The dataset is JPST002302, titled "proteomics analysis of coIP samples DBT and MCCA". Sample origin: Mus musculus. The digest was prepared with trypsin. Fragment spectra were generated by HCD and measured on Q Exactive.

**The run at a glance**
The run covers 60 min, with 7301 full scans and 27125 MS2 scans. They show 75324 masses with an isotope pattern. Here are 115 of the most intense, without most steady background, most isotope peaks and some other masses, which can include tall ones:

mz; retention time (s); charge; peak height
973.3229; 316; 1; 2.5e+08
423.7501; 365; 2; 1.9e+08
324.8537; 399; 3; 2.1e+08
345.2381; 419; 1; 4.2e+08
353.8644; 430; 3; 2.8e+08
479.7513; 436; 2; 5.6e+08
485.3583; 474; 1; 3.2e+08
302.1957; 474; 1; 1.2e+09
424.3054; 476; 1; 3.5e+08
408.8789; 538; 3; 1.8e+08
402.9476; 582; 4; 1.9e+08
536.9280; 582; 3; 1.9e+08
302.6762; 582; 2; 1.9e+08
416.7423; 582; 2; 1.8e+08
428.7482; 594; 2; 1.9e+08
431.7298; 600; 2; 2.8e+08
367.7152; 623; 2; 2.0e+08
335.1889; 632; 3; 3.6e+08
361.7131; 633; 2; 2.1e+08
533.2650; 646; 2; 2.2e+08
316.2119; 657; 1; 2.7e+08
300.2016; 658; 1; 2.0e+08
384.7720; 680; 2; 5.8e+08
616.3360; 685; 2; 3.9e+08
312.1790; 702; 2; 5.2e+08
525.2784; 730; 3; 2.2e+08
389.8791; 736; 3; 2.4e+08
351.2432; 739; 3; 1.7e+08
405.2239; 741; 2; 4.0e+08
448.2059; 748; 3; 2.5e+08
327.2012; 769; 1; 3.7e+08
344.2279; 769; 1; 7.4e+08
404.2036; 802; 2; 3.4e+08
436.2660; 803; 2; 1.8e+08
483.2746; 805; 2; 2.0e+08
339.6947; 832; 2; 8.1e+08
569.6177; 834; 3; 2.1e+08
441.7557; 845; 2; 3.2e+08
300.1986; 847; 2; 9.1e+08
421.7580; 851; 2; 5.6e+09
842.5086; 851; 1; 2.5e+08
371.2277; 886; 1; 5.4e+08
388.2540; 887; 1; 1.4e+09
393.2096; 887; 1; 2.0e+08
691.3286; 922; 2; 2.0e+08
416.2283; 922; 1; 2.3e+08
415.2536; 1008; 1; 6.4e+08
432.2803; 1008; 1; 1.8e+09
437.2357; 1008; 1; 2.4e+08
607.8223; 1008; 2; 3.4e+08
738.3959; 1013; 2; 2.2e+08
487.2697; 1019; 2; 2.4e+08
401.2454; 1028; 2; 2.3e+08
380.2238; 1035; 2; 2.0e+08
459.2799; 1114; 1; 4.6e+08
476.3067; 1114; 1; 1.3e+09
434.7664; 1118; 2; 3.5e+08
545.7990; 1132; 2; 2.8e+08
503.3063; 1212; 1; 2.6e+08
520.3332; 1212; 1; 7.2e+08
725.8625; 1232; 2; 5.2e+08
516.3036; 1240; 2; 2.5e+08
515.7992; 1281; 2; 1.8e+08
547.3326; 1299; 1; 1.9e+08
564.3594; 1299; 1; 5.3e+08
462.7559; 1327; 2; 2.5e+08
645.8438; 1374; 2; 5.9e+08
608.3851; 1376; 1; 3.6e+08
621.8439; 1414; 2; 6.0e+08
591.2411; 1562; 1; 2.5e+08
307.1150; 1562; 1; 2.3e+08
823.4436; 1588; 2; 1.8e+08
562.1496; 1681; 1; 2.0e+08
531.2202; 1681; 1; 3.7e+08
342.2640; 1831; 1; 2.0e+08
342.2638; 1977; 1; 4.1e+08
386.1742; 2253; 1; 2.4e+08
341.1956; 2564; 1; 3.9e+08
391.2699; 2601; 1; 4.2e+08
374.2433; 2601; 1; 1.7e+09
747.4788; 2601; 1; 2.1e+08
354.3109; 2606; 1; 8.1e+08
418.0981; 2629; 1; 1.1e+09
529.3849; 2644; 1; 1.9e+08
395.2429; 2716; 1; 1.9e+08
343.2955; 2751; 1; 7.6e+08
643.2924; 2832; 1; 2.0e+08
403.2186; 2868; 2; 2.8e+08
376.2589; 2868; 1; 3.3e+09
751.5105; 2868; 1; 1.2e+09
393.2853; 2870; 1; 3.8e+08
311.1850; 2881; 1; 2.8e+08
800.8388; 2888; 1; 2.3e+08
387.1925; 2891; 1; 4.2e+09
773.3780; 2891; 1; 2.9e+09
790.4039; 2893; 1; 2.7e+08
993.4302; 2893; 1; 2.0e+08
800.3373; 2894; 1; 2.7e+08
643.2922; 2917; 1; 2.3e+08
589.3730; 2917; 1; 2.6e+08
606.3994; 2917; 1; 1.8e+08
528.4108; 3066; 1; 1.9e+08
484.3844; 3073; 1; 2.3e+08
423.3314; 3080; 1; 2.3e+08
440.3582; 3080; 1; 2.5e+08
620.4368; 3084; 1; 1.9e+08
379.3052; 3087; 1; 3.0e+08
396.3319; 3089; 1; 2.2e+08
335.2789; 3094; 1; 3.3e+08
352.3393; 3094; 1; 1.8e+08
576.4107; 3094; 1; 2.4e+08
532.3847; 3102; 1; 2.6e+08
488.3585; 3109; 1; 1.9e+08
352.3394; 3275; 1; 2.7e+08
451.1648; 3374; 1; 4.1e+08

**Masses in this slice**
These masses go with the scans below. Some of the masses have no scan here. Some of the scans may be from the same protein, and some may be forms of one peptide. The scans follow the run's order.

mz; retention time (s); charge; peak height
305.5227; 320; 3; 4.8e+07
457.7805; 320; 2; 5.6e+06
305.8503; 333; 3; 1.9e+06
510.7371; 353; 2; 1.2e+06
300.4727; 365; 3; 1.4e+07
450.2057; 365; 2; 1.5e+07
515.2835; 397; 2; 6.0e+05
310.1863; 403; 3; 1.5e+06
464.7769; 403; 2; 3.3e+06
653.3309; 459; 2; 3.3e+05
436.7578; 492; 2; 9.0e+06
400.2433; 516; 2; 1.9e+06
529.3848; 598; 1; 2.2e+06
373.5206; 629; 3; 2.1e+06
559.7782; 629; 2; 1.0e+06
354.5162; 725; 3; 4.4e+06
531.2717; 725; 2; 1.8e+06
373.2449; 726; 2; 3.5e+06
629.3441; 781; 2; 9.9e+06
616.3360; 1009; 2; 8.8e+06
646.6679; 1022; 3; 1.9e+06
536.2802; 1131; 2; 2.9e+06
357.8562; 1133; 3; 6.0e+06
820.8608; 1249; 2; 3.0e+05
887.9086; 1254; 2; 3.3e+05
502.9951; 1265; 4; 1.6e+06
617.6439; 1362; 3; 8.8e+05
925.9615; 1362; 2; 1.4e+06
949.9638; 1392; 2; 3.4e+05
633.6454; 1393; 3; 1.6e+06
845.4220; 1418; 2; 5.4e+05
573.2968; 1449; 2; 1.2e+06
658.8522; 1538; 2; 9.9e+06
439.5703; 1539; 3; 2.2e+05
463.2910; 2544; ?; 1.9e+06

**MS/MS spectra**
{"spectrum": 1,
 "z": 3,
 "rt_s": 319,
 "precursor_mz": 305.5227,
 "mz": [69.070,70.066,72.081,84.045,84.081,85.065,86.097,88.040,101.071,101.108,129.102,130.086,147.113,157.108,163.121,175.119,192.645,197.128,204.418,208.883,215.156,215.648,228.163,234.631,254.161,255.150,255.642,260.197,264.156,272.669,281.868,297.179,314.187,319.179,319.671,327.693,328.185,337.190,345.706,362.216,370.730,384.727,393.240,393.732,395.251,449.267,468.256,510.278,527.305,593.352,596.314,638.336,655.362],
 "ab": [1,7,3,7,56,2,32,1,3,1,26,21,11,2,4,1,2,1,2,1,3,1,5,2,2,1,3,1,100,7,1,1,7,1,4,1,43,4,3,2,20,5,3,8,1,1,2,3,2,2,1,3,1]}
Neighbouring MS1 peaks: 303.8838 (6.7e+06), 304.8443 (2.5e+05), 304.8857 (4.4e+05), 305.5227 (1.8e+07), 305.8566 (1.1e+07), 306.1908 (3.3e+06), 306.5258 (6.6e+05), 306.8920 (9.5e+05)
Peak identities:
y1 +K	147.11
y2 +L	260.20
b2^2+ +RR	157.11
b4 +VD	527.31
b4^2+	264.16
b5 +Q	655.36
b5^2+	328.19
b6^2+ +L	384.73
y1-H2O	129.10
y1-NH3	130.09
b3-NH3	395.25
b4-NH3	510.28
b4-H2O^2+	255.15
b4-NH3^2+	255.64
b5-NH3	638.34
b5-H2O^2+	319.18
b5-NH3^2+	319.67
immonium V	72.08
immonium Q-NH3	84.05
immonium K-NH3	84.08
immonium L/I	86.10
immonium D	88.04
immonium Q	101.07
immonium K	101.11
Candidate peptides:
* RRVDQLK | 95%

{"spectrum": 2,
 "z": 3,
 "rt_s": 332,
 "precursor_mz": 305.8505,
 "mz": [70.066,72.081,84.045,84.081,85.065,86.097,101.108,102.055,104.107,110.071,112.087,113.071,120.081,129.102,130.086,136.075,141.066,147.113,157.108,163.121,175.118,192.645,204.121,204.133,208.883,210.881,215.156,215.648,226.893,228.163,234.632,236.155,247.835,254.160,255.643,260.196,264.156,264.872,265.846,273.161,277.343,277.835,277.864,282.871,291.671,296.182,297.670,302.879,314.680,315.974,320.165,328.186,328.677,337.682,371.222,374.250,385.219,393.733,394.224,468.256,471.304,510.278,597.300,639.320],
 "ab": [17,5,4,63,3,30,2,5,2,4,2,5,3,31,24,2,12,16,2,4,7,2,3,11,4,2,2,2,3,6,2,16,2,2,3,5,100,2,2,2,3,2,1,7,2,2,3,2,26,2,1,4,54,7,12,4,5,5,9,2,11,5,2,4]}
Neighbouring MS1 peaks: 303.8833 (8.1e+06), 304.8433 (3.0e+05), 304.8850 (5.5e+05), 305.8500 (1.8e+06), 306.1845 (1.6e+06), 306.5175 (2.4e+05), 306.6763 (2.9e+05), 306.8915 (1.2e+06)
Relative to scan 1, this peptide measures about 0.98 Da heavier. The peaks in common include scan 1's b2^2+, b4^2+, y1 and y2. Moved by the same mass, divided by the ion's charge: that scan's b5^2+ to 328.68, b6^2+ to 385.22.
Peak identities:
y1 +K	147.11
y2 +L	260.20
b2^2+ +RR	157.11
b4^2+ +VD	264.16
b5^2+ +Q[+0.9840]	328.68
b6^2+ +L	385.22
y1-H2O	129.10
y1-NH3	130.09
b2-NH3	296.18
b4-NH3	510.28
b4-NH3^2+	255.64
b5-NH3	639.32
b5-NH3^2+	320.17
immonium V	72.08
immonium K-NH3	84.08
immonium L/I	86.10
immonium K	101.11
immonium R-NH3	112.09
Candidate peptides:
* RRVDQ[+0.9840]LK | 95%

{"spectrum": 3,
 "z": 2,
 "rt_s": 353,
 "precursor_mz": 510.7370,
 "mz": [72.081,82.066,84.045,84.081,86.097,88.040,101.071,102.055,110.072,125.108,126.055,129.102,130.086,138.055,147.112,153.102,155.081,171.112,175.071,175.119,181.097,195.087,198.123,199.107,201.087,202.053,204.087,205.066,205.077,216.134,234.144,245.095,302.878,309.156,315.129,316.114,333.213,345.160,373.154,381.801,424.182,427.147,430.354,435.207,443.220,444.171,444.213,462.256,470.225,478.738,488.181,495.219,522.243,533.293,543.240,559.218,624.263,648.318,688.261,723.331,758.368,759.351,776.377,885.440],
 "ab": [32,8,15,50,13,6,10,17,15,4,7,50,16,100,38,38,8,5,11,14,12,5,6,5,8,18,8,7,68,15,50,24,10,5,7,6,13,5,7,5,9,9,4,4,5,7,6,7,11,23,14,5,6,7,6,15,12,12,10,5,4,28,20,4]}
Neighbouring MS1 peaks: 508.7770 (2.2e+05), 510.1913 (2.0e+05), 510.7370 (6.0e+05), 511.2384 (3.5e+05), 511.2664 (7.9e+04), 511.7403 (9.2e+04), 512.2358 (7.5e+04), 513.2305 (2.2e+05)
Peak identities:
y1 +K	147.11
y2 +S	234.14
y3 +V	333.21
y4 +E	462.26
y5 +A	533.29
y6 +D	648.32
y7 +Q	776.38
b2 +[+26.0157]-AM[+15.9949]	245.10
b3 +Q	373.15
b4 +D	488.18
b5 +A	559.22
b6 +E	688.26
y1-H2O	129.10
y1-NH3	130.09
y2-H2O	216.13
y7-H2O	758.37
y7-NH3	759.35
b2-CH4SO	181.10
b3-CH4SO	309.16
b4-CH4SO	424.18
b5-CH4SO	495.22
b6-CH4SO	624.26
b7-CH4SO	723.33
a3	345.16
prec-CH4SO^2+	478.74
int(QDA)	315.13
int(DAE)	316.11
int(QDAE)	444.17
immonium V	72.08
immonium E-H2O	84.05
immonium K-NH3	84.08
immonium D	88.04
immonium Q	101.07
immonium E	102.06
Candidate peptides:
* [+26.0157]-AM[+15.9949]QDAEVSK | 90%

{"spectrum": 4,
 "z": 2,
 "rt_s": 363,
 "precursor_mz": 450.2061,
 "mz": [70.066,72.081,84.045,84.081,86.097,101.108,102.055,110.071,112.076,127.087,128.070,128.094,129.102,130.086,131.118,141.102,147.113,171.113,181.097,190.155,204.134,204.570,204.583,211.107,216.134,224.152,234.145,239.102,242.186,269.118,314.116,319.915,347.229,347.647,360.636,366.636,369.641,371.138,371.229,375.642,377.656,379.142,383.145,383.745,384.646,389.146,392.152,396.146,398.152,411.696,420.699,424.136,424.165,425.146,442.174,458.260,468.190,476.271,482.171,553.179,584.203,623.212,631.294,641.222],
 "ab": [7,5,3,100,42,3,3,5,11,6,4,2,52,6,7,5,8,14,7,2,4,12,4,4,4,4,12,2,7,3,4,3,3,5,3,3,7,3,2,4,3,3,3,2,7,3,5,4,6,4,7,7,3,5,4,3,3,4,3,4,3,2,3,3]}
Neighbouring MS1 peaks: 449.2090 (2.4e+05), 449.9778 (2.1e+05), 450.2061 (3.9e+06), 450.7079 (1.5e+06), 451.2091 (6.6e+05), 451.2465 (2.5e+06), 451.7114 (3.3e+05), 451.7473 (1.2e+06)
Peak identities:
y1 +K	147.11
y2 +S	234.15
y3 +I	347.23
y4 +E	476.27
b2 +LK	242.19
b3 +E[+52.9115]	424.14
b4 +E	553.18
y1-H2O	129.10
y1-NH3	130.09
y2-H2O	216.13
y4-H2O	458.26
a3	396.15
immonium E-H2O	84.05
immonium K-NH3	84.08
immonium L/I	86.10
immonium K	101.11
immonium E	102.06
Candidate peptides:
* LKEEISK, carrying an iron(III) ion in place of three protons (+52.911 Da) at an undetermined site | 90%

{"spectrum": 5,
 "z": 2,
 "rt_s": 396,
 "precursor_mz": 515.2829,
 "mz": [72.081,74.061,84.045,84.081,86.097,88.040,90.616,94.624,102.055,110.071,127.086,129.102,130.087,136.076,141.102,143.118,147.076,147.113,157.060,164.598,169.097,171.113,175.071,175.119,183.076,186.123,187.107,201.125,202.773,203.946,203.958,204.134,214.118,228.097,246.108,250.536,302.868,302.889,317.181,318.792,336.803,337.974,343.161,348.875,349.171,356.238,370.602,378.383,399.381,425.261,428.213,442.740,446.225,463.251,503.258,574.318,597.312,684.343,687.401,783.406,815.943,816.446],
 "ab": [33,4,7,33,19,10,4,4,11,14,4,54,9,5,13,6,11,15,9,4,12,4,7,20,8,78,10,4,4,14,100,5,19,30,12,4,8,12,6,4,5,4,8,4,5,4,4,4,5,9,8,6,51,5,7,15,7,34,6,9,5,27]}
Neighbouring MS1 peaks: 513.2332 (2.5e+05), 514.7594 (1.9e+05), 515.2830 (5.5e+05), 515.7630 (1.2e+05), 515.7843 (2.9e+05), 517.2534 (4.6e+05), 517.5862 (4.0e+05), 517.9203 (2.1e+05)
Peak identities:
y1 +K	147.11
y3 +SD	349.17
y4 +P	446.23
y5 +K	574.32
y6 +I	687.40
y7 +E	816.45
b2 +NV	214.12
b3 +E	343.16
y1-H2O	129.10
y1-NH3	130.09
y4-H2O	428.21
a2	186.12
immonium V	72.08
immonium E-H2O	84.05
immonium K-NH3	84.08
immonium L/I	86.10
immonium D	88.04
immonium E	102.06
Candidate peptides:
* NVEIKPSDK | 99%

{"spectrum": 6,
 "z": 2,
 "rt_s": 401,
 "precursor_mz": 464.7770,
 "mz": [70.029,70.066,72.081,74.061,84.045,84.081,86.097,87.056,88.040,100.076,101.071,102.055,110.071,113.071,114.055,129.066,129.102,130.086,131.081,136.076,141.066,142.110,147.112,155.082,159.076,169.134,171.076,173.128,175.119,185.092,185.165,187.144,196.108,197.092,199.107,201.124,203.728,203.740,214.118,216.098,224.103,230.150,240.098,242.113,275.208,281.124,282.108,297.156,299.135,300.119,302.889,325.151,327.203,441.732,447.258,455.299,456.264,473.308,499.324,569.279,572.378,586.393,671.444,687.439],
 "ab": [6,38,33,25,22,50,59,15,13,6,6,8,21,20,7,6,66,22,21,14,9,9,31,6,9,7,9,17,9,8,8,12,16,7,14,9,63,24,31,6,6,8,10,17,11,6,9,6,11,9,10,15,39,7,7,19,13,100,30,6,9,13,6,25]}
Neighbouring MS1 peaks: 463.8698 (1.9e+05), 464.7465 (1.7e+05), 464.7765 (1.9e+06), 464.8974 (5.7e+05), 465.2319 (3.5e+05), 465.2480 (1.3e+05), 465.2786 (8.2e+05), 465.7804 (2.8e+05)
Peak identities:
y1 +K	147.11
y2 +K	275.21
y4 +PT	473.31
y5 +I	586.39
y6 +T	687.44
b1 +[+26.0157]-N	141.07
b2 +T	242.11
y1-H2O	129.10
y1-NH3	130.09
y4-H2O	455.30
b2-H2O	224.10
b3-H2O	325.15
a1	113.07
a2	214.12
prec-NH3^2+	456.26
int(PTK)	327.20
immonium P	70.07
immonium T	74.06
immonium K-NH3	84.08
immonium L/I	86.10
immonium N	87.06
Candidate peptides:
* [+26.0157]-NTTIPTKK | 85%
* another sequence or form | 15%

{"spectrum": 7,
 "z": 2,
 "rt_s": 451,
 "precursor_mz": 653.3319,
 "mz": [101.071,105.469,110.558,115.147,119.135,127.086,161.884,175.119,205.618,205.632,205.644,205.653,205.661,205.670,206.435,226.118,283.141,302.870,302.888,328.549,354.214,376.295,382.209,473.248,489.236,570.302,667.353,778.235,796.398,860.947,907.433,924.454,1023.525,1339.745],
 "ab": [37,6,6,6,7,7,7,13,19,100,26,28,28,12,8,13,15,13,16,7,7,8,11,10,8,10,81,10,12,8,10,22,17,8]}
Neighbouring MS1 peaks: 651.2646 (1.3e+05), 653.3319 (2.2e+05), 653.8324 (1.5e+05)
Peak identities:
y1 +R	175.12
y4 +PSN	473.25
y5 +P	570.30
y6 +P	667.35
y7 +Q[+0.9840]	796.40
y8 +Q	924.45
y9 +V	1023.53
b3 +GPQ	283.14
b4 +V	382.21
y8-NH3	907.43
a2	127.09
a4	354.21
immonium Q	101.07
Candidate peptides:
* GPQVQQ[+0.9840]PPPSNR | 99%

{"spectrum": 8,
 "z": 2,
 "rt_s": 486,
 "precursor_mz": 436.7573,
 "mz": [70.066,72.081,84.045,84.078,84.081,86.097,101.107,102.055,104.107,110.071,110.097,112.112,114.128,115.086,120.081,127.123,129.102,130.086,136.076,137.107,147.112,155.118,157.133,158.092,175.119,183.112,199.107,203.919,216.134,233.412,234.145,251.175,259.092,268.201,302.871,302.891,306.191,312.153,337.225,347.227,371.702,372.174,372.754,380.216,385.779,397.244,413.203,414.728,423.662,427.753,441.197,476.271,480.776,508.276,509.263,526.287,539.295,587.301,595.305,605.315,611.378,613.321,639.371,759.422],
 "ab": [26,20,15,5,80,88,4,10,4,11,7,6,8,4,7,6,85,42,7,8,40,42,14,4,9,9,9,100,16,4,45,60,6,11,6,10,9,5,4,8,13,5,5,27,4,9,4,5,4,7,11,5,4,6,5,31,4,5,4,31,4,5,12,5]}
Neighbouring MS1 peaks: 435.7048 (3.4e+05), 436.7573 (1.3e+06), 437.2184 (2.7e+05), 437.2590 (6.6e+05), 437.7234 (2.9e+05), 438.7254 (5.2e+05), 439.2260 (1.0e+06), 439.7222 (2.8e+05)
Relative to scan 4, the neutral mass is about 26.90 Da lighter. Recurring here: scan 4's y1, y2, y3 and y4. Moved by the same mass: that scan's b3 to 397.24, b4 to 526.29.
Peak identities:
y1 +K	147.11
y2 +S	234.15
y3 +I	347.23
y4 +E	476.27
y5 +E	605.32
b2 +[+26.0157]-LK	268.20
b3 +E	397.24
b4 +E	526.29
b5 +I	639.37
y1-H2O	129.10
y1-NH3	130.09
y2-H2O	216.13
y5-H2O	587.30
b2-NH3	251.18
b3-NH3	380.22
b4-H2O	508.28
b4-NH3	509.26
a1	112.11
a5	611.38
prec-H2O^2+	427.75
int(EE)	259.09
int(EEI)	372.17
immonium E-H2O	84.05
immonium K-NH3	84.08
immonium L/I	86.10
immonium K	101.11
immonium E	102.06
Candidate peptides:
* [+26.0157]-LKEEISK | 85%
* another sequence or form | 15%

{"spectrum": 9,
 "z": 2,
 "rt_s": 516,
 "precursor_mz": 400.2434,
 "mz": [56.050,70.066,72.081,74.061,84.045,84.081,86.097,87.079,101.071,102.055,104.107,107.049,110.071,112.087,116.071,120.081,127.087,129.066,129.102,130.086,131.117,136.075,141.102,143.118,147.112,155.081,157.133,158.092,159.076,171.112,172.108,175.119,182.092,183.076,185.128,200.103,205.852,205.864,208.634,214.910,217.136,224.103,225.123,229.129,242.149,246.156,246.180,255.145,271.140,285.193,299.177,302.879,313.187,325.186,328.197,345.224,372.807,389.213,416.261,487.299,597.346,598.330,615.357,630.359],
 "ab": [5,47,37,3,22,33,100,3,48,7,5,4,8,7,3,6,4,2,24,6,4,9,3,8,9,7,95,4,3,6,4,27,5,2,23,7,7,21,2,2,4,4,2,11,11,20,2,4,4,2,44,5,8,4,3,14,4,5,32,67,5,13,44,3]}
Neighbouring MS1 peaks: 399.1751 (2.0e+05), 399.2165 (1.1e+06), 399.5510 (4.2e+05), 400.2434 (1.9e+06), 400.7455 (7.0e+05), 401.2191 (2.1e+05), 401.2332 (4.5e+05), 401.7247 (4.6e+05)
Peak identities:
y1 +R	175.12
y2 +A	246.16
y3 +V	345.22
y4 +A	416.26
y4^2+	208.63
y5 +A	487.30
y6 +Q	615.36
b2 +AL	185.13
b3 +Q	313.19
y1-NH3	158.09
y2-NH3	229.13
y3-NH3	328.20
y6-NH3	598.33
a2	157.13
a3	285.19
int(AV-CO)	143.12
int(AV)	171.11
int(QA-CO)	172.11
int(QA)	200.10
int(LQ)	242.15
int(QAA)	271.14
immonium V	72.08
immonium Q-NH3	84.05
immonium L/I	86.10
immonium Q	101.07
immonium R-NH3	112.09
Candidate peptides:
* ALQAAVAR | 99%

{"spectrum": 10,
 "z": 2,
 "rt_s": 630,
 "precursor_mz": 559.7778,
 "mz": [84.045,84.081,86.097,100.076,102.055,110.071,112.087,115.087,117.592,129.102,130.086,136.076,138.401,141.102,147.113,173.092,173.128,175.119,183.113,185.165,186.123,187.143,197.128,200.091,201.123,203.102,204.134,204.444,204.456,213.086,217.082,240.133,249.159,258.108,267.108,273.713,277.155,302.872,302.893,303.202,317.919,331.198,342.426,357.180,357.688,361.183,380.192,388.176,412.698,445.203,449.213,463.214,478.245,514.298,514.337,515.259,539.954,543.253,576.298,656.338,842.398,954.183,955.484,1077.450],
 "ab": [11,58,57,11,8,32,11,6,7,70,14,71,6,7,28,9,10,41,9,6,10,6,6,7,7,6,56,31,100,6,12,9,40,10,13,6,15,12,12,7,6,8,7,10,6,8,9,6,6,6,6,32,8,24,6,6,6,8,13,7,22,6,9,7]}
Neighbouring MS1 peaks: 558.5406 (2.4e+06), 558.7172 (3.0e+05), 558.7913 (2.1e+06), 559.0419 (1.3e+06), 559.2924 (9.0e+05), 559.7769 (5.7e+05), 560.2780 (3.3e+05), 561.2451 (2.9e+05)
Peak identities:
y1 +K	147.11
y2 +G	204.13
y5 +SGD	463.21
y6 +L	576.30
y7^2+ +H	357.18
y8 +E	842.40
y9 +L	955.48
y9^2+	478.25
b2 +YL	277.16
b4 +EH	543.25
b5 +L	656.34
y1-H2O	129.10
y1-NH3	130.09
y2-H2O	186.12
y5-H2O	445.20
y8-H2O^2+	412.70
a2	249.16
a4	515.26
int(LS-CO)	173.13
int(LS-H2O)	183.11
int(LS)	201.12
int(EH)	267.11
int(LEH)	380.19
immonium E-H2O	84.05
immonium K-NH3	84.08
immonium L/I	86.10
immonium E	102.06
immonium H	110.07
immonium Y	136.08
Candidate peptides:
* YLEHLSGDGK | 99%

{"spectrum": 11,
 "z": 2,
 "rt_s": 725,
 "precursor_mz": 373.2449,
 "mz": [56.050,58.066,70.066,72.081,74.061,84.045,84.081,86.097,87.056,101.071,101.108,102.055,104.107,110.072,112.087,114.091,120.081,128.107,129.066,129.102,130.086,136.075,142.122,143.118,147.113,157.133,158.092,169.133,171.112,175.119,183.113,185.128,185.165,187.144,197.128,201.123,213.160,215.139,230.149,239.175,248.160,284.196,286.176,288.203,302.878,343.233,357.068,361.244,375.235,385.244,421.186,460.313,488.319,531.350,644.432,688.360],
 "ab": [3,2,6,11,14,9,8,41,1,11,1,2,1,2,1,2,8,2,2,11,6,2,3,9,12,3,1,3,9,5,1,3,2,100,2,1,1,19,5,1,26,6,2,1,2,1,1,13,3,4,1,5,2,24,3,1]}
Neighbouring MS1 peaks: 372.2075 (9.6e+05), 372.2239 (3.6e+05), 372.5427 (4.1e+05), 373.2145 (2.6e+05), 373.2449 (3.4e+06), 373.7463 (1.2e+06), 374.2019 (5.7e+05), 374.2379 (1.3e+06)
Peak identities:
y1 +K	147.11
y2 +T	248.16
y3 +I	361.24
y4 +V	460.31
y5 +A	531.35
y6 +L	644.43
b2 +TL	215.14
b3 +A	286.18
b4 +V	385.24
y1-H2O	129.10
y1-NH3	130.09
y2-H2O	230.15
y3-H2O	343.23
b2-H2O	197.13
a1	74.06
a2	187.14
int(AV-CO)	143.12
int(LA-CO)	157.13
int(AV)	171.11
int(LA)	185.13
int(VI-CO)	185.17
int(VI)	213.16
int(LAV)	284.20
immonium V	72.08
immonium K-NH3	84.08
immonium L/I	86.10
immonium K	101.11
Candidate peptides:
* TLAVITK | 99%

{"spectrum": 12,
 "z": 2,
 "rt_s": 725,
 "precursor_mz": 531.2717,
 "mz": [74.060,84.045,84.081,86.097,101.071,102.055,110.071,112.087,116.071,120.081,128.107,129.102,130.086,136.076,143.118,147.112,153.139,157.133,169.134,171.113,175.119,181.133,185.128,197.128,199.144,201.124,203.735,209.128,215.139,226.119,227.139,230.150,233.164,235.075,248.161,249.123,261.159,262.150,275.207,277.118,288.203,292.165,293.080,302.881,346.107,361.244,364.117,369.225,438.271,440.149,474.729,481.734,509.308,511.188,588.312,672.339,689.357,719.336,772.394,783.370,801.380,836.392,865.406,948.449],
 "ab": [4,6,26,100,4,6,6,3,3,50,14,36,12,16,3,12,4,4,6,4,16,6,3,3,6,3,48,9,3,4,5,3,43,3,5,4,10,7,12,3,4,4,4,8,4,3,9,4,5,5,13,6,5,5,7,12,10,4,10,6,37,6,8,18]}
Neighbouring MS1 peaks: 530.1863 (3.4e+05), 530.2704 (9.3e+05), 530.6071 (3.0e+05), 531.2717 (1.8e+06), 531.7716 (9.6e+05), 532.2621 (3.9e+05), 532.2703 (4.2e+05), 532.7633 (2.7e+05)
Peak identities:
y1 +K	147.11
y2 +K	275.21
y3 +Y	438.27
y4 +A	509.31
y5 +M[+31.9898]	672.34
y6 +E	801.38
y7 +F	948.45
y7^2+	474.73
b2 +LF	261.16
y1-H2O	129.10
y1-NH3	130.09
y6-H2O	783.37
a2	233.16
int(M[+31.9898]A)	235.08
int(FE-CO)	249.12
int(FE)	277.12
int(YK)	292.17
int(EM[+31.9898])	293.08
int(EM[+31.9898]A-H2O)	346.11
int(EM[+31.9898]A)	364.12
int(FEM[+31.9898])	440.15
int(FEM[+31.9898]A)	511.19
immonium E-H2O	84.05
immonium K-NH3	84.08
immonium L/I	86.10
immonium E	102.06
immonium F	120.08
immonium Y	136.08
Candidate peptides:
* LFEM[+31.9898]AYKK | 90%

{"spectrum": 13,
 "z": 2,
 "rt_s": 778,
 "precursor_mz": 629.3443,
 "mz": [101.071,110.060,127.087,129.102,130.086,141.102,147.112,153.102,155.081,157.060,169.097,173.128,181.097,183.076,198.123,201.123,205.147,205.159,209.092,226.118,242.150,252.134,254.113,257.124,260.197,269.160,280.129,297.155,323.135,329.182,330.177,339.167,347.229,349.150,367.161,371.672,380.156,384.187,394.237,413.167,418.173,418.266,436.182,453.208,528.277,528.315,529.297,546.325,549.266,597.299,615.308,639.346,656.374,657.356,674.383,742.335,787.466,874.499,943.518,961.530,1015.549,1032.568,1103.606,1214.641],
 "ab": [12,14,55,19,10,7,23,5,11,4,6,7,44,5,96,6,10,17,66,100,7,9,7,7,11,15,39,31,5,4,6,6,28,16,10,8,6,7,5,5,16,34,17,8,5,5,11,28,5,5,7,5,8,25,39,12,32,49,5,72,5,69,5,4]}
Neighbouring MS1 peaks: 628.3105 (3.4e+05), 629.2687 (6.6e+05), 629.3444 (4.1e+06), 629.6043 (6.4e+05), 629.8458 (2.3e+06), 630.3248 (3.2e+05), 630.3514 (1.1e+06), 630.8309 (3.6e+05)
Peak identities:
y1 +K	147.11
y2 +L	260.20
y3 +S	347.23
y4 +A	418.27
y5 +Q	546.33
y6 +Q	674.38
y7 +L	787.47
y7^2+	394.24
y8 +S	874.50
y9 +S	961.53
y10 +A	1032.57
y11 +A	1103.61
b1 +[+26.0157]-Q	155.08
b2 +A	226.12
b3 +A	297.16
b4 +S	384.19
y1-H2O	129.10
y1-NH3	130.09
y5-H2O	528.32
y5-NH3	529.30
y6-H2O	656.37
y6-NH3	657.36
y6-NH3^2+	329.18
y9-H2O	943.52
y10-NH3	1015.55
b2-NH3	209.09
b3-NH3	280.13
b4-NH3	367.16
b5-H2O	453.21
a1	127.09
a2	198.12
a3	269.16
int(SL-CO)	173.13
int(SL)	201.12
int(LQ)	242.15
int(QQ)	257.12
immonium Q	101.07
Candidate peptides:
* [+26.0157]-QAASSLQQASLK | 90%

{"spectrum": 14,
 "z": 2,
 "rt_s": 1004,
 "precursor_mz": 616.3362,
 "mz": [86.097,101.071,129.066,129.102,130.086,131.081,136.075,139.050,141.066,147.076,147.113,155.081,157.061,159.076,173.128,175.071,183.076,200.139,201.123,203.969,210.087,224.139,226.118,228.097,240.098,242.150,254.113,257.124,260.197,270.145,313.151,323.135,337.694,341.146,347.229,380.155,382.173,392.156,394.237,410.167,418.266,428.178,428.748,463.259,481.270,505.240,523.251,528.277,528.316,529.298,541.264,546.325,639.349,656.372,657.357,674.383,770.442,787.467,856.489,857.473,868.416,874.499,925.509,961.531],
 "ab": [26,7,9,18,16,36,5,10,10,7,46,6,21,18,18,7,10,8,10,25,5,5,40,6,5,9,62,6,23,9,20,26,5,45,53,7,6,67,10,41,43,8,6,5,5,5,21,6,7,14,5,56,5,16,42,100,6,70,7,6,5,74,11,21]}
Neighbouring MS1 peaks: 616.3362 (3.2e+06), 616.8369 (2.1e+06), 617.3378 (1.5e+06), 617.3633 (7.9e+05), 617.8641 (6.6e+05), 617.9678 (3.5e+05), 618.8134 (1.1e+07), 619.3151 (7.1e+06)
Against scan 13, the neutral mass is about 26.02 Da lighter. The peaks in common include scan 13's y3, y4, y5, y6, y7, y7^2+, y8 and y9.
Peak identities:
y1 +K	147.11
y2 +L	260.20
y3 +S	347.23
y4 +A	418.27
y5 +Q	546.33
y6 +Q	674.38
y6^2+	337.69
y7 +L	787.47
y7^2+	394.24
y8 +S	874.50
y9 +S	961.53
y9^2+	481.27
y1-H2O	129.10
y1-NH3	130.09
y5-H2O	528.32
y5-NH3	529.30
y6-H2O	656.37
y6-NH3	657.36
y7-NH3	770.44
y8-H2O	856.49
y8-NH3	857.47
y8-H2O^2+	428.75
b2-NH3	183.08
b3-NH3	254.11
b4-NH3	341.15
b5-NH3	428.18
b6-NH3	541.26
b9-NH3	868.42
a1	101.07
int(AS-CO)	131.08
int(AS-H2O)	141.07
int(SS-CO)	147.08
int(SS-H2O)	157.06
int(AS)	159.08
int(SL-CO)	173.13
int(SS)	175.07
int(SL)	201.12
int(LQ)	242.15
int(QQ)	257.12
immonium L/I	86.10
Candidate peptides:
* QAASSLQQASLK | 99%

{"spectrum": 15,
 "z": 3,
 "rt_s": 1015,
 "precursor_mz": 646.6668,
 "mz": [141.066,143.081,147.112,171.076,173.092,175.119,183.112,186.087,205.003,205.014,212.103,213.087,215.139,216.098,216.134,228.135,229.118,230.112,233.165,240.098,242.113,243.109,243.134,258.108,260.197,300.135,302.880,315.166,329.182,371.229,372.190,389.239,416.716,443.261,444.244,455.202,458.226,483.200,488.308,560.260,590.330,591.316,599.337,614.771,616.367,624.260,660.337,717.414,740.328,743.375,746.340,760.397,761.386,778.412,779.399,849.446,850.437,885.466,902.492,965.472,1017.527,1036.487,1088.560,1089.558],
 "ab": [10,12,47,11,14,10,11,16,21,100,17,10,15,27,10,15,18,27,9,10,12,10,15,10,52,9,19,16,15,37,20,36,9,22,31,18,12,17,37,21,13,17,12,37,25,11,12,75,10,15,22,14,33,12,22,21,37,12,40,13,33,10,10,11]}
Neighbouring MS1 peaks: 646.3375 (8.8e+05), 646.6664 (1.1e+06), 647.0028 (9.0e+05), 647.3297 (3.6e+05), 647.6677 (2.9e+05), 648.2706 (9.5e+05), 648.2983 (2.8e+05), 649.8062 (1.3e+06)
Peak identities:
y1 +K	147.11
y2 +I	260.20
y3 +E	389.24
y4 +V	488.31
y5 +Q	616.37
y6 +T	717.41
y8 +GQ	902.49
y9 +D	1017.53
y10 +A	1088.56
b2 +KS	216.13
b3^2+ +Q[+0.9840]	173.09
b4 +V	444.24
b5 +F	591.32
b7 +ST	779.40
b8 +A	850.44
b10 +AD	1036.49
y3-H2O	371.23
y5-NH3	599.34
y8-NH3	885.47
b6-H2O	660.34
b7-H2O	761.39
b8-H2O^2+	416.72
int(AA)	143.08
int(GQ)	186.09
int(QT-H2O)	212.10
int(EI-CO)	215.14
int(QV)	228.14
int(Q[+0.9840]V)	229.12
int(QT)	230.11
int(EI)	243.13
int(AAD)	258.11
int(TQV)	329.18
int(TQVE)	458.23
y10 isotope	1089.56
Candidate peptides:
* KSQ[+0.9840]VFSTAADGQTQVEIK | 75%
* KSQVFSTAADGQTQVEIK as its M+1 isotope | 10%
A deamidated peptide is hard to tell from a heavier isotope of the unmodified one.

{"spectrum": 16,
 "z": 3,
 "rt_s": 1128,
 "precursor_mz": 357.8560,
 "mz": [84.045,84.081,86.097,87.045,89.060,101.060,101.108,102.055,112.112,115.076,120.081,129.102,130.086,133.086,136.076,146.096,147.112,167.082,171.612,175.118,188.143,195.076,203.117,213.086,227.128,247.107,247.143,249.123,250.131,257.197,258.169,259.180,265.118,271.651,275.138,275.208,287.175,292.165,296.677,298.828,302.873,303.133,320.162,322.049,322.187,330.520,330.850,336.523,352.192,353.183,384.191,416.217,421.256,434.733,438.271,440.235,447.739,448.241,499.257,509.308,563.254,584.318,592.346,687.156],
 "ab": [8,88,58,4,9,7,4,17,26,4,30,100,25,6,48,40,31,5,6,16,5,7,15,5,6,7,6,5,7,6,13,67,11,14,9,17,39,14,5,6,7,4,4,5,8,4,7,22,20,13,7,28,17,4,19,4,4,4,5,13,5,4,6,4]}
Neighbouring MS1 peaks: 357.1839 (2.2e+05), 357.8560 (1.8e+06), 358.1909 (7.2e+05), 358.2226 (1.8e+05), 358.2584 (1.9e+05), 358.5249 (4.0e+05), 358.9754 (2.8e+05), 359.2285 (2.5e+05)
Compared with scan 12, the neutral mass is about 10.02 Da heavier. The peaks in common include scan 12's y1, y2, y3 and y4.
Peak identities:
y1 +K	147.11
y2 +K	275.21
y3 +Y	438.27
y4 +A	509.31
b2 +[+26.0157]-LF	287.18
b3 +E	416.22
b4 +M[+15.9949]	563.25
y1-H2O	129.10
y1-NH3	130.09
y2-H2O	257.20
y5-CH4SO	592.35
y5-NH3^2+	320.16
y6-H2O^2+	384.19
b4-CH4SO	499.26
a1	112.11
a2	259.18
prec-CH4SO^3+	336.52
int(YK)	292.17
immonium E-H2O	84.05
immonium K-NH3	84.08
immonium L/I	86.10
immonium K	101.11
immonium E	102.06
immonium F	120.08
immonium Y	136.08
Candidate peptides:
* [+26.0157]-LFEM[+15.9949]AYKK | 90%

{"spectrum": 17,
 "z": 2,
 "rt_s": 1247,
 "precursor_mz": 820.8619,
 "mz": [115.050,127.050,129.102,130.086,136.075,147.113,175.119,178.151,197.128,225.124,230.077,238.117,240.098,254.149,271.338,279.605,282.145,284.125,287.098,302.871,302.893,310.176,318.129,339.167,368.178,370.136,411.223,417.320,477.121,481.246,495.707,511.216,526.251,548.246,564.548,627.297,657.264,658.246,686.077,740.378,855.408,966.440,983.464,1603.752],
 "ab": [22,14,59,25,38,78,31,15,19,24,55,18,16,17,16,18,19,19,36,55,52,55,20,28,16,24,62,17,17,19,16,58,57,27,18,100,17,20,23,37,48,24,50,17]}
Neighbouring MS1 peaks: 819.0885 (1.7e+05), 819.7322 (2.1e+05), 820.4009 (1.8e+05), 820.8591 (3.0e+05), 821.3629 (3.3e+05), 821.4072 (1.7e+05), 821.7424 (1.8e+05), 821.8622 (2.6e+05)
Peak identities:
y1 +K	147.11
y2 +Y	310.18
y3 +T	411.22
y4 +D	526.25
y5 +T	627.30
y6 +I	740.38
y7 +D	855.41
y8 +Q	983.46
b2 +[-17.0265]-QI	225.12
b3 +G	282.15
b4 +G	339.17
b6 +DG	511.22
b7 +M[+15.9949]	658.25
y1-H2O	129.10
y1-NH3	130.09
y8-NH3	966.44
a2	197.13
a3	254.15
int(GG)	115.05
int(GGD)	230.08
int(GGDG)	287.10
int(TDT)	318.13
immonium Y	136.08
Candidate peptides:
* [-17.0265]-QIGGDGM[+15.9949]QDITDTYK | 99%

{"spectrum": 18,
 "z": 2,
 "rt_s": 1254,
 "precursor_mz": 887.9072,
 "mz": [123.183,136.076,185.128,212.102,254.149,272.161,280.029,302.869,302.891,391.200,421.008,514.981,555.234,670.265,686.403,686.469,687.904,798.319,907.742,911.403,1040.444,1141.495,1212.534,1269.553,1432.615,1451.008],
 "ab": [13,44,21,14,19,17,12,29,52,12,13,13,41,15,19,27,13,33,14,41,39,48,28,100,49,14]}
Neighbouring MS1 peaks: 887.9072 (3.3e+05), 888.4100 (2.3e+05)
Peak identities:
y4	555.23
y5 +D	670.27
y6 +Q	798.32
y7 +L	911.40
y8 +E	1040.44
y9 +T	1141.50
y10 +A	1212.53
y11 +G	1269.55
y12 +Y	1432.62
b2 +LA	185.13
b3 +S	272.16
b3-H2O	254.15
immonium Y	136.08
Candidate peptides:
* LASAYGATELQDYC[+57.0215]GR | 99%

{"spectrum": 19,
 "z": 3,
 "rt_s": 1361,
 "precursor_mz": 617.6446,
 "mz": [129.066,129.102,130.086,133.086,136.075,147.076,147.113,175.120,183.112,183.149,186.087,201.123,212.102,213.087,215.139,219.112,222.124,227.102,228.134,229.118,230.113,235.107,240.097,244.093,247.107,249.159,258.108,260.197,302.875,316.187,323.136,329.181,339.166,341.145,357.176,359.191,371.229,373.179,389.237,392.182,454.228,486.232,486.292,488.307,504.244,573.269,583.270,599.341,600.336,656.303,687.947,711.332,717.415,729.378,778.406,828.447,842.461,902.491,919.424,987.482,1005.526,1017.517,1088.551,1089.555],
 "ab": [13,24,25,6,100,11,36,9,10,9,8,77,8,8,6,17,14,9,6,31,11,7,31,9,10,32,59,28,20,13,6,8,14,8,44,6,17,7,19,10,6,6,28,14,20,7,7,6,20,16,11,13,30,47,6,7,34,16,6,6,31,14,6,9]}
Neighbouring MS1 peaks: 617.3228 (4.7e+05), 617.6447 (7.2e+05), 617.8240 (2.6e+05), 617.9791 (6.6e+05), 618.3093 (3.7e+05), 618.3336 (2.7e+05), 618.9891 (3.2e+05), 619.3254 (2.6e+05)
Peak identities:
y1 +K	147.11
y2 +I	260.20
y3 +E	389.24
y4 +V	488.31
y6 +TQ	717.42
y8 +GQ	902.49
y9 +D	1017.52
y10 +A	1088.55
b2 +[+42.0106]-SQ	258.11
b3 +V	357.18
b4 +F	504.24
y1-H2O	129.10
y1-NH3	130.09
y3-H2O	371.23
y5-NH3	599.34
y7-NH3	828.45
b2-H2O	240.10
b3-H2O	339.17
b4-H2O	486.23
b5-H2O	573.27
a2	230.11
a3	329.18
int(ADG)	244.09
Candidate peptides:
* [+42.0106]-SQVFSTAADGQTQVEIK | 90%

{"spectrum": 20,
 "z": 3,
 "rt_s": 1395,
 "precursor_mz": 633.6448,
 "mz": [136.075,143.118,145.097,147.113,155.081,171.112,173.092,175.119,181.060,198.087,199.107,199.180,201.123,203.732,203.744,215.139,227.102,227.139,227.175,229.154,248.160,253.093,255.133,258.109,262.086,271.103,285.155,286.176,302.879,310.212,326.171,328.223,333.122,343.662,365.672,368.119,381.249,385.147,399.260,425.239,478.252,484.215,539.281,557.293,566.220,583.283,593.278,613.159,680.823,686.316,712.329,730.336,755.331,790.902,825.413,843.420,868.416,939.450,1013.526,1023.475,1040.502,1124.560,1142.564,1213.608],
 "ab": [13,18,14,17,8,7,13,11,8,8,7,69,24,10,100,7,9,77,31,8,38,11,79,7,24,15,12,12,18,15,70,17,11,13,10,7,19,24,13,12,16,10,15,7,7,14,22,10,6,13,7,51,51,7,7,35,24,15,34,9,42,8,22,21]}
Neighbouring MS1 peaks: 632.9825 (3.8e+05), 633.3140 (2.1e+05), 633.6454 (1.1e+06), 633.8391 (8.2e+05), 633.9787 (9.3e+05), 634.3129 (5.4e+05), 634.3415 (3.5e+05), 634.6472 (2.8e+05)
Peak identities:
y1 +K	147.11
y2 +T	248.16
y4 +TE	478.25
y5 +D	593.28
y6 +H	730.34
y6^2+	365.67
y7 +I	843.42
y9 +GI	1013.53
y10 +E	1142.56
y11 +A	1213.61
y12^2+ +M[+15.9949]	680.82
b2 +[+26.0157]-VE	255.13
b3 +A	326.17
b4 +V	425.24
b5 +N	539.28
b6 +M[+15.9949]	686.32
y6-H2O	712.33
y7-H2O	825.41
y10-H2O	1124.56
a2	227.14
int(AV-CO)	143.12
int(AV)	171.11
int(II-CO)	199.18
int(II)	227.18
int(HD)	253.09
int(AEG)	258.11
int(NM[+15.9949])	262.09
int(AVN)	285.16
int(NM[+15.9949]A)	333.12
Candidate peptides:
* [+26.0157]-VEAVNM[+15.9949]AEGIIHDTETK | 90%

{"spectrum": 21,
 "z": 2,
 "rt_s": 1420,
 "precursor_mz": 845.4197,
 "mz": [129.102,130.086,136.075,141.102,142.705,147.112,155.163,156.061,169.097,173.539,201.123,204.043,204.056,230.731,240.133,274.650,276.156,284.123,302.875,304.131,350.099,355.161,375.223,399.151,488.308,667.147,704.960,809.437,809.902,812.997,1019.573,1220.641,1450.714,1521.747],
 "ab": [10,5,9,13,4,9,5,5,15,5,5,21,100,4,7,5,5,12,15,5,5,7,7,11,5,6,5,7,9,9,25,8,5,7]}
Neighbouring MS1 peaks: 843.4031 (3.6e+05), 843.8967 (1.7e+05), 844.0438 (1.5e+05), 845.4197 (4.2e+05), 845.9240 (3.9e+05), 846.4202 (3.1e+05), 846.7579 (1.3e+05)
Peak identities:
y1 +K	147.11
y2 +E	276.16
y3 +V	375.22
y4 +L	488.31
y7 +TGY	809.44
y9 +PI	1019.57
y12 +GGS	1220.64
y14 +DD	1450.71
y15 +A	1521.75
y16^2+ +P	809.90
b2 +AP	169.10
b3 +A	240.13
b4 +D	355.16
y1-H2O	129.10
y1-NH3	130.09
a2	141.10
int(PAD)	284.12
int(PADD)	399.15
immonium Y	136.08
Candidate peptides:
* APADDGGSPITGYLVEK | 99%

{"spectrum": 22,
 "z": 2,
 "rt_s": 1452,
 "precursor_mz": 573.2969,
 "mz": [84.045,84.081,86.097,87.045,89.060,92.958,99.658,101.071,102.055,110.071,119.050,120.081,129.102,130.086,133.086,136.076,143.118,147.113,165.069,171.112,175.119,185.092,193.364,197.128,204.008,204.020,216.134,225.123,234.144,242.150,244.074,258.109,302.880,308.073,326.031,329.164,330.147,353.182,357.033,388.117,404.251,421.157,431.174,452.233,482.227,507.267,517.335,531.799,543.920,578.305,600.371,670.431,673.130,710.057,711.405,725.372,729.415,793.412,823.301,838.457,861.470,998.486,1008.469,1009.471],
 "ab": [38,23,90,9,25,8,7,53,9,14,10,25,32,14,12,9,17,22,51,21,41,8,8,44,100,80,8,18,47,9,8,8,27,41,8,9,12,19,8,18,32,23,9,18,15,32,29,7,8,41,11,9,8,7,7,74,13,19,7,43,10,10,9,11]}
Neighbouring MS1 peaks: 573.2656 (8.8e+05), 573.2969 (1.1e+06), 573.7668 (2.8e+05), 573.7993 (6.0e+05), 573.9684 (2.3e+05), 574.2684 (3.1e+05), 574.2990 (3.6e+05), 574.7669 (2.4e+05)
Peak identities:
y1 +K	147.11
y2 +S	234.14
y4 +GL	404.25
y5 +L	517.34
y7 +EM[+15.9949]	793.41
b2 +[-17.0265]-QL	225.12
b3 +Q	353.18
b4 +E	482.23
y1-H2O	129.10
y1-NH3	130.09
y2-H2O	216.13
y6-CH4SO	600.37
y7-CH4SO	729.42
y8-H2O^2+	452.23
a1	84.05
a2	197.13
immonium K-NH3	84.08
immonium L/I	86.10
immonium Q	101.07
immonium E	102.06
Candidate peptides:
* [-17.0265]-QLQEM[+15.9949]LGLSK | 99%
Probably co-isolated: M[+15.9949]C[+57.0215]LFAGFQR, charge 2, m/z 573.27; its peaks: y1 175.12, b2 308.07, b3 421.16, y4 507.27, y5 578.31, y6 725.37, y7 838.46, y8 998.49

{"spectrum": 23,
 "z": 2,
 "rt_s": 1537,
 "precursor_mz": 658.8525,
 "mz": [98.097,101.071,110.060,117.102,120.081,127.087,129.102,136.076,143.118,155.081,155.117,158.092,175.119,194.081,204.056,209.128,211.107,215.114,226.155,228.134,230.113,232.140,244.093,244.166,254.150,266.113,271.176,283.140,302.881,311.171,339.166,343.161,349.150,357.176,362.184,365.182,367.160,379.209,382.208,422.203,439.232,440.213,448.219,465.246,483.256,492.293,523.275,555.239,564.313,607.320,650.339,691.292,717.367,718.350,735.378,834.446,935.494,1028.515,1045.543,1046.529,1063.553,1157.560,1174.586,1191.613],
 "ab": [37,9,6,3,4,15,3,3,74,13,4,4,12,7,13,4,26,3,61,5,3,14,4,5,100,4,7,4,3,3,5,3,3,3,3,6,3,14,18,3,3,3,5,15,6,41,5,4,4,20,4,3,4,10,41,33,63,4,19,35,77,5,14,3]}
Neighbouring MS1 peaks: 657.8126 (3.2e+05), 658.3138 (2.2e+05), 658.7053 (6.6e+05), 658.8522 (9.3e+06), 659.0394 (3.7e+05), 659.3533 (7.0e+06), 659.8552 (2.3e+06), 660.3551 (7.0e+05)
Peak identities:
y1 +R	175.12
y2 +G	232.14
y3 +F	379.21
y4 +L	492.29
y5 +D	607.32
y6 +Q	735.38
y7 +V	834.45
y8 +T	935.49
y9 +Q	1063.55
y10 +Q	1191.61
b2 +[+26.0157]-VQ	254.15
b3 +Q	382.21
b4 +T	483.26
y1-NH3	158.09
y2-NH3	215.11
y3-NH3	362.18
y6-H2O	717.37
y6-NH3	718.35
y9-H2O	1045.54
y9-NH3	1046.53
y9-H2O^2+	523.28
y10-NH3	1174.59
b3-NH3	365.18
b4-H2O	465.25
b5-H2O	564.31
a1	98.10
a2	226.16
prec-NH3^2+	650.34
int(VQ)	228.13
int(QT)	230.11
int(QD)	244.09
int(VQD)	343.16
int(QDL)	357.18
immonium Q	101.07
immonium F	120.08
Candidate peptides:
* [+26.0157]-VQQTVQDLFGR | 90%

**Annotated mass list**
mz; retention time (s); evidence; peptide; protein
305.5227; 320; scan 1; RRVDQLK; KRT1 of Homo sapiens (or a close relative), a contaminant
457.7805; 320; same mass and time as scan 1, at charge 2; RRVDQLK; KRT1 of Homo sapiens (or a close relative), a contaminant
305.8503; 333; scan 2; RRVDQ[+0.9840]LK; KRT1 of Homo sapiens (or a close relative), a contaminant
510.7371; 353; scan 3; [+26.0157]-AM[+15.9949]QDAEVSK; Hspa9
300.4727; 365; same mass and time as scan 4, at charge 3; LKEEISK, carrying an iron(III) ion in place of three protons (+52.911 Da) at an undetermined site; Hspa9
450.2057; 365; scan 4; LKEEISK plus an iron(III) ion in place of three protons (+52.911 Da), site not determined; Hspa9
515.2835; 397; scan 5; NVEIKPSDK; Ttn
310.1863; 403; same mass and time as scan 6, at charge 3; [+26.0157]-NTTIPTKK; Hspa9
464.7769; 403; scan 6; [+26.0157]-NTTIPTKK; Hspa9
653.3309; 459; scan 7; GPQVQQ[+0.9840]PPPSNR; Sec23a
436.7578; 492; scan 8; [+26.0157]-LKEEISK; Hspa9
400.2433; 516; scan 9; ALQAAVAR; Ttn
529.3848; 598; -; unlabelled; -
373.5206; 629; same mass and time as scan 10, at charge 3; YLEHLSGDGK; Pfkp
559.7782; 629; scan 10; YLEHLSGDGK; Pfkp
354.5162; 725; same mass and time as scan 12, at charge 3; LFEM[+31.9898]AYKK; Hspa9
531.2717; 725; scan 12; LFEM[+31.9898]AYKK; Hspa9
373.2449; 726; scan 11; TLAVITK; Dnm1l
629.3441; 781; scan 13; [+26.0157]-QAASSLQQASLK; Hspa9
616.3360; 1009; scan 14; QAASSLQQASLK; Hspa9
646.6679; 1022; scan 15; KSQ[+0.9840]VFSTAADGQTQVEIK (uncertain); Hspa9
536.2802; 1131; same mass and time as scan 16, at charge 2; [+26.0157]-LFEM[+15.9949]AYKK; Hspa9
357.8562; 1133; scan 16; [+26.0157]-LFEM[+15.9949]AYKK; Hspa9
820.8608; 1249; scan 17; [-17.0265]-QIGGDGM[+15.9949]QDITDTYK; F13a1
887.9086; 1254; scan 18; LASAYGATELQDYC[+57.0215]GR; Lgals3bp
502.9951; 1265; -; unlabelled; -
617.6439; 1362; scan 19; [+42.0106]-SQVFSTAADGQTQVEIK; Hspa9
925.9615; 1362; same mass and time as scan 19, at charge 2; [+42.0106]-SQVFSTAADGQTQVEIK; Hspa9
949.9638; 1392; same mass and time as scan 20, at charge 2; [+26.0157]-VEAVNM[+15.9949]AEGIIHDTETK; Hspa9
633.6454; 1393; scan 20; [+26.0157]-VEAVNM[+15.9949]AEGIIHDTETK; Hspa9
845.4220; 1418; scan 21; APADDGGSPITGYLVEK; Ttn
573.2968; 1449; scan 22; [-17.0265]-QLQEM[+15.9949]LGLSK; Sec23a
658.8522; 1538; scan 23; [+26.0157]-VQQTVQDLFGR; Hspa9
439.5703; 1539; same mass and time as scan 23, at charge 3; [+26.0157]-VQQTVQDLFGR; Hspa9
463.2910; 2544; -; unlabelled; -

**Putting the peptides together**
- Scans 3, 4, 6, 8, 12, 13, 14, 15, 16, 19, 20 and 23: 9 peptides of Stress-70 protein, mitochondrial (Hspa9, P38647). These scans cover residues 369-377, 395-405, 461-485, 579-595, 611-617 and 635-654 of its 679 residues.
- Scans 5, 9 and 21: 3 peptides of Titin (Ttn, A2ASS6). These scans cover residues 2837-2845, 4066-4073 and 21299-21315 of its 35213 residues.
- Scans 7 and 22: 2 peptides of Protein transport protein Sec23A (Sec23a, Q01405). These scans cover residues 199-208 and 217-228 of its 765 residues.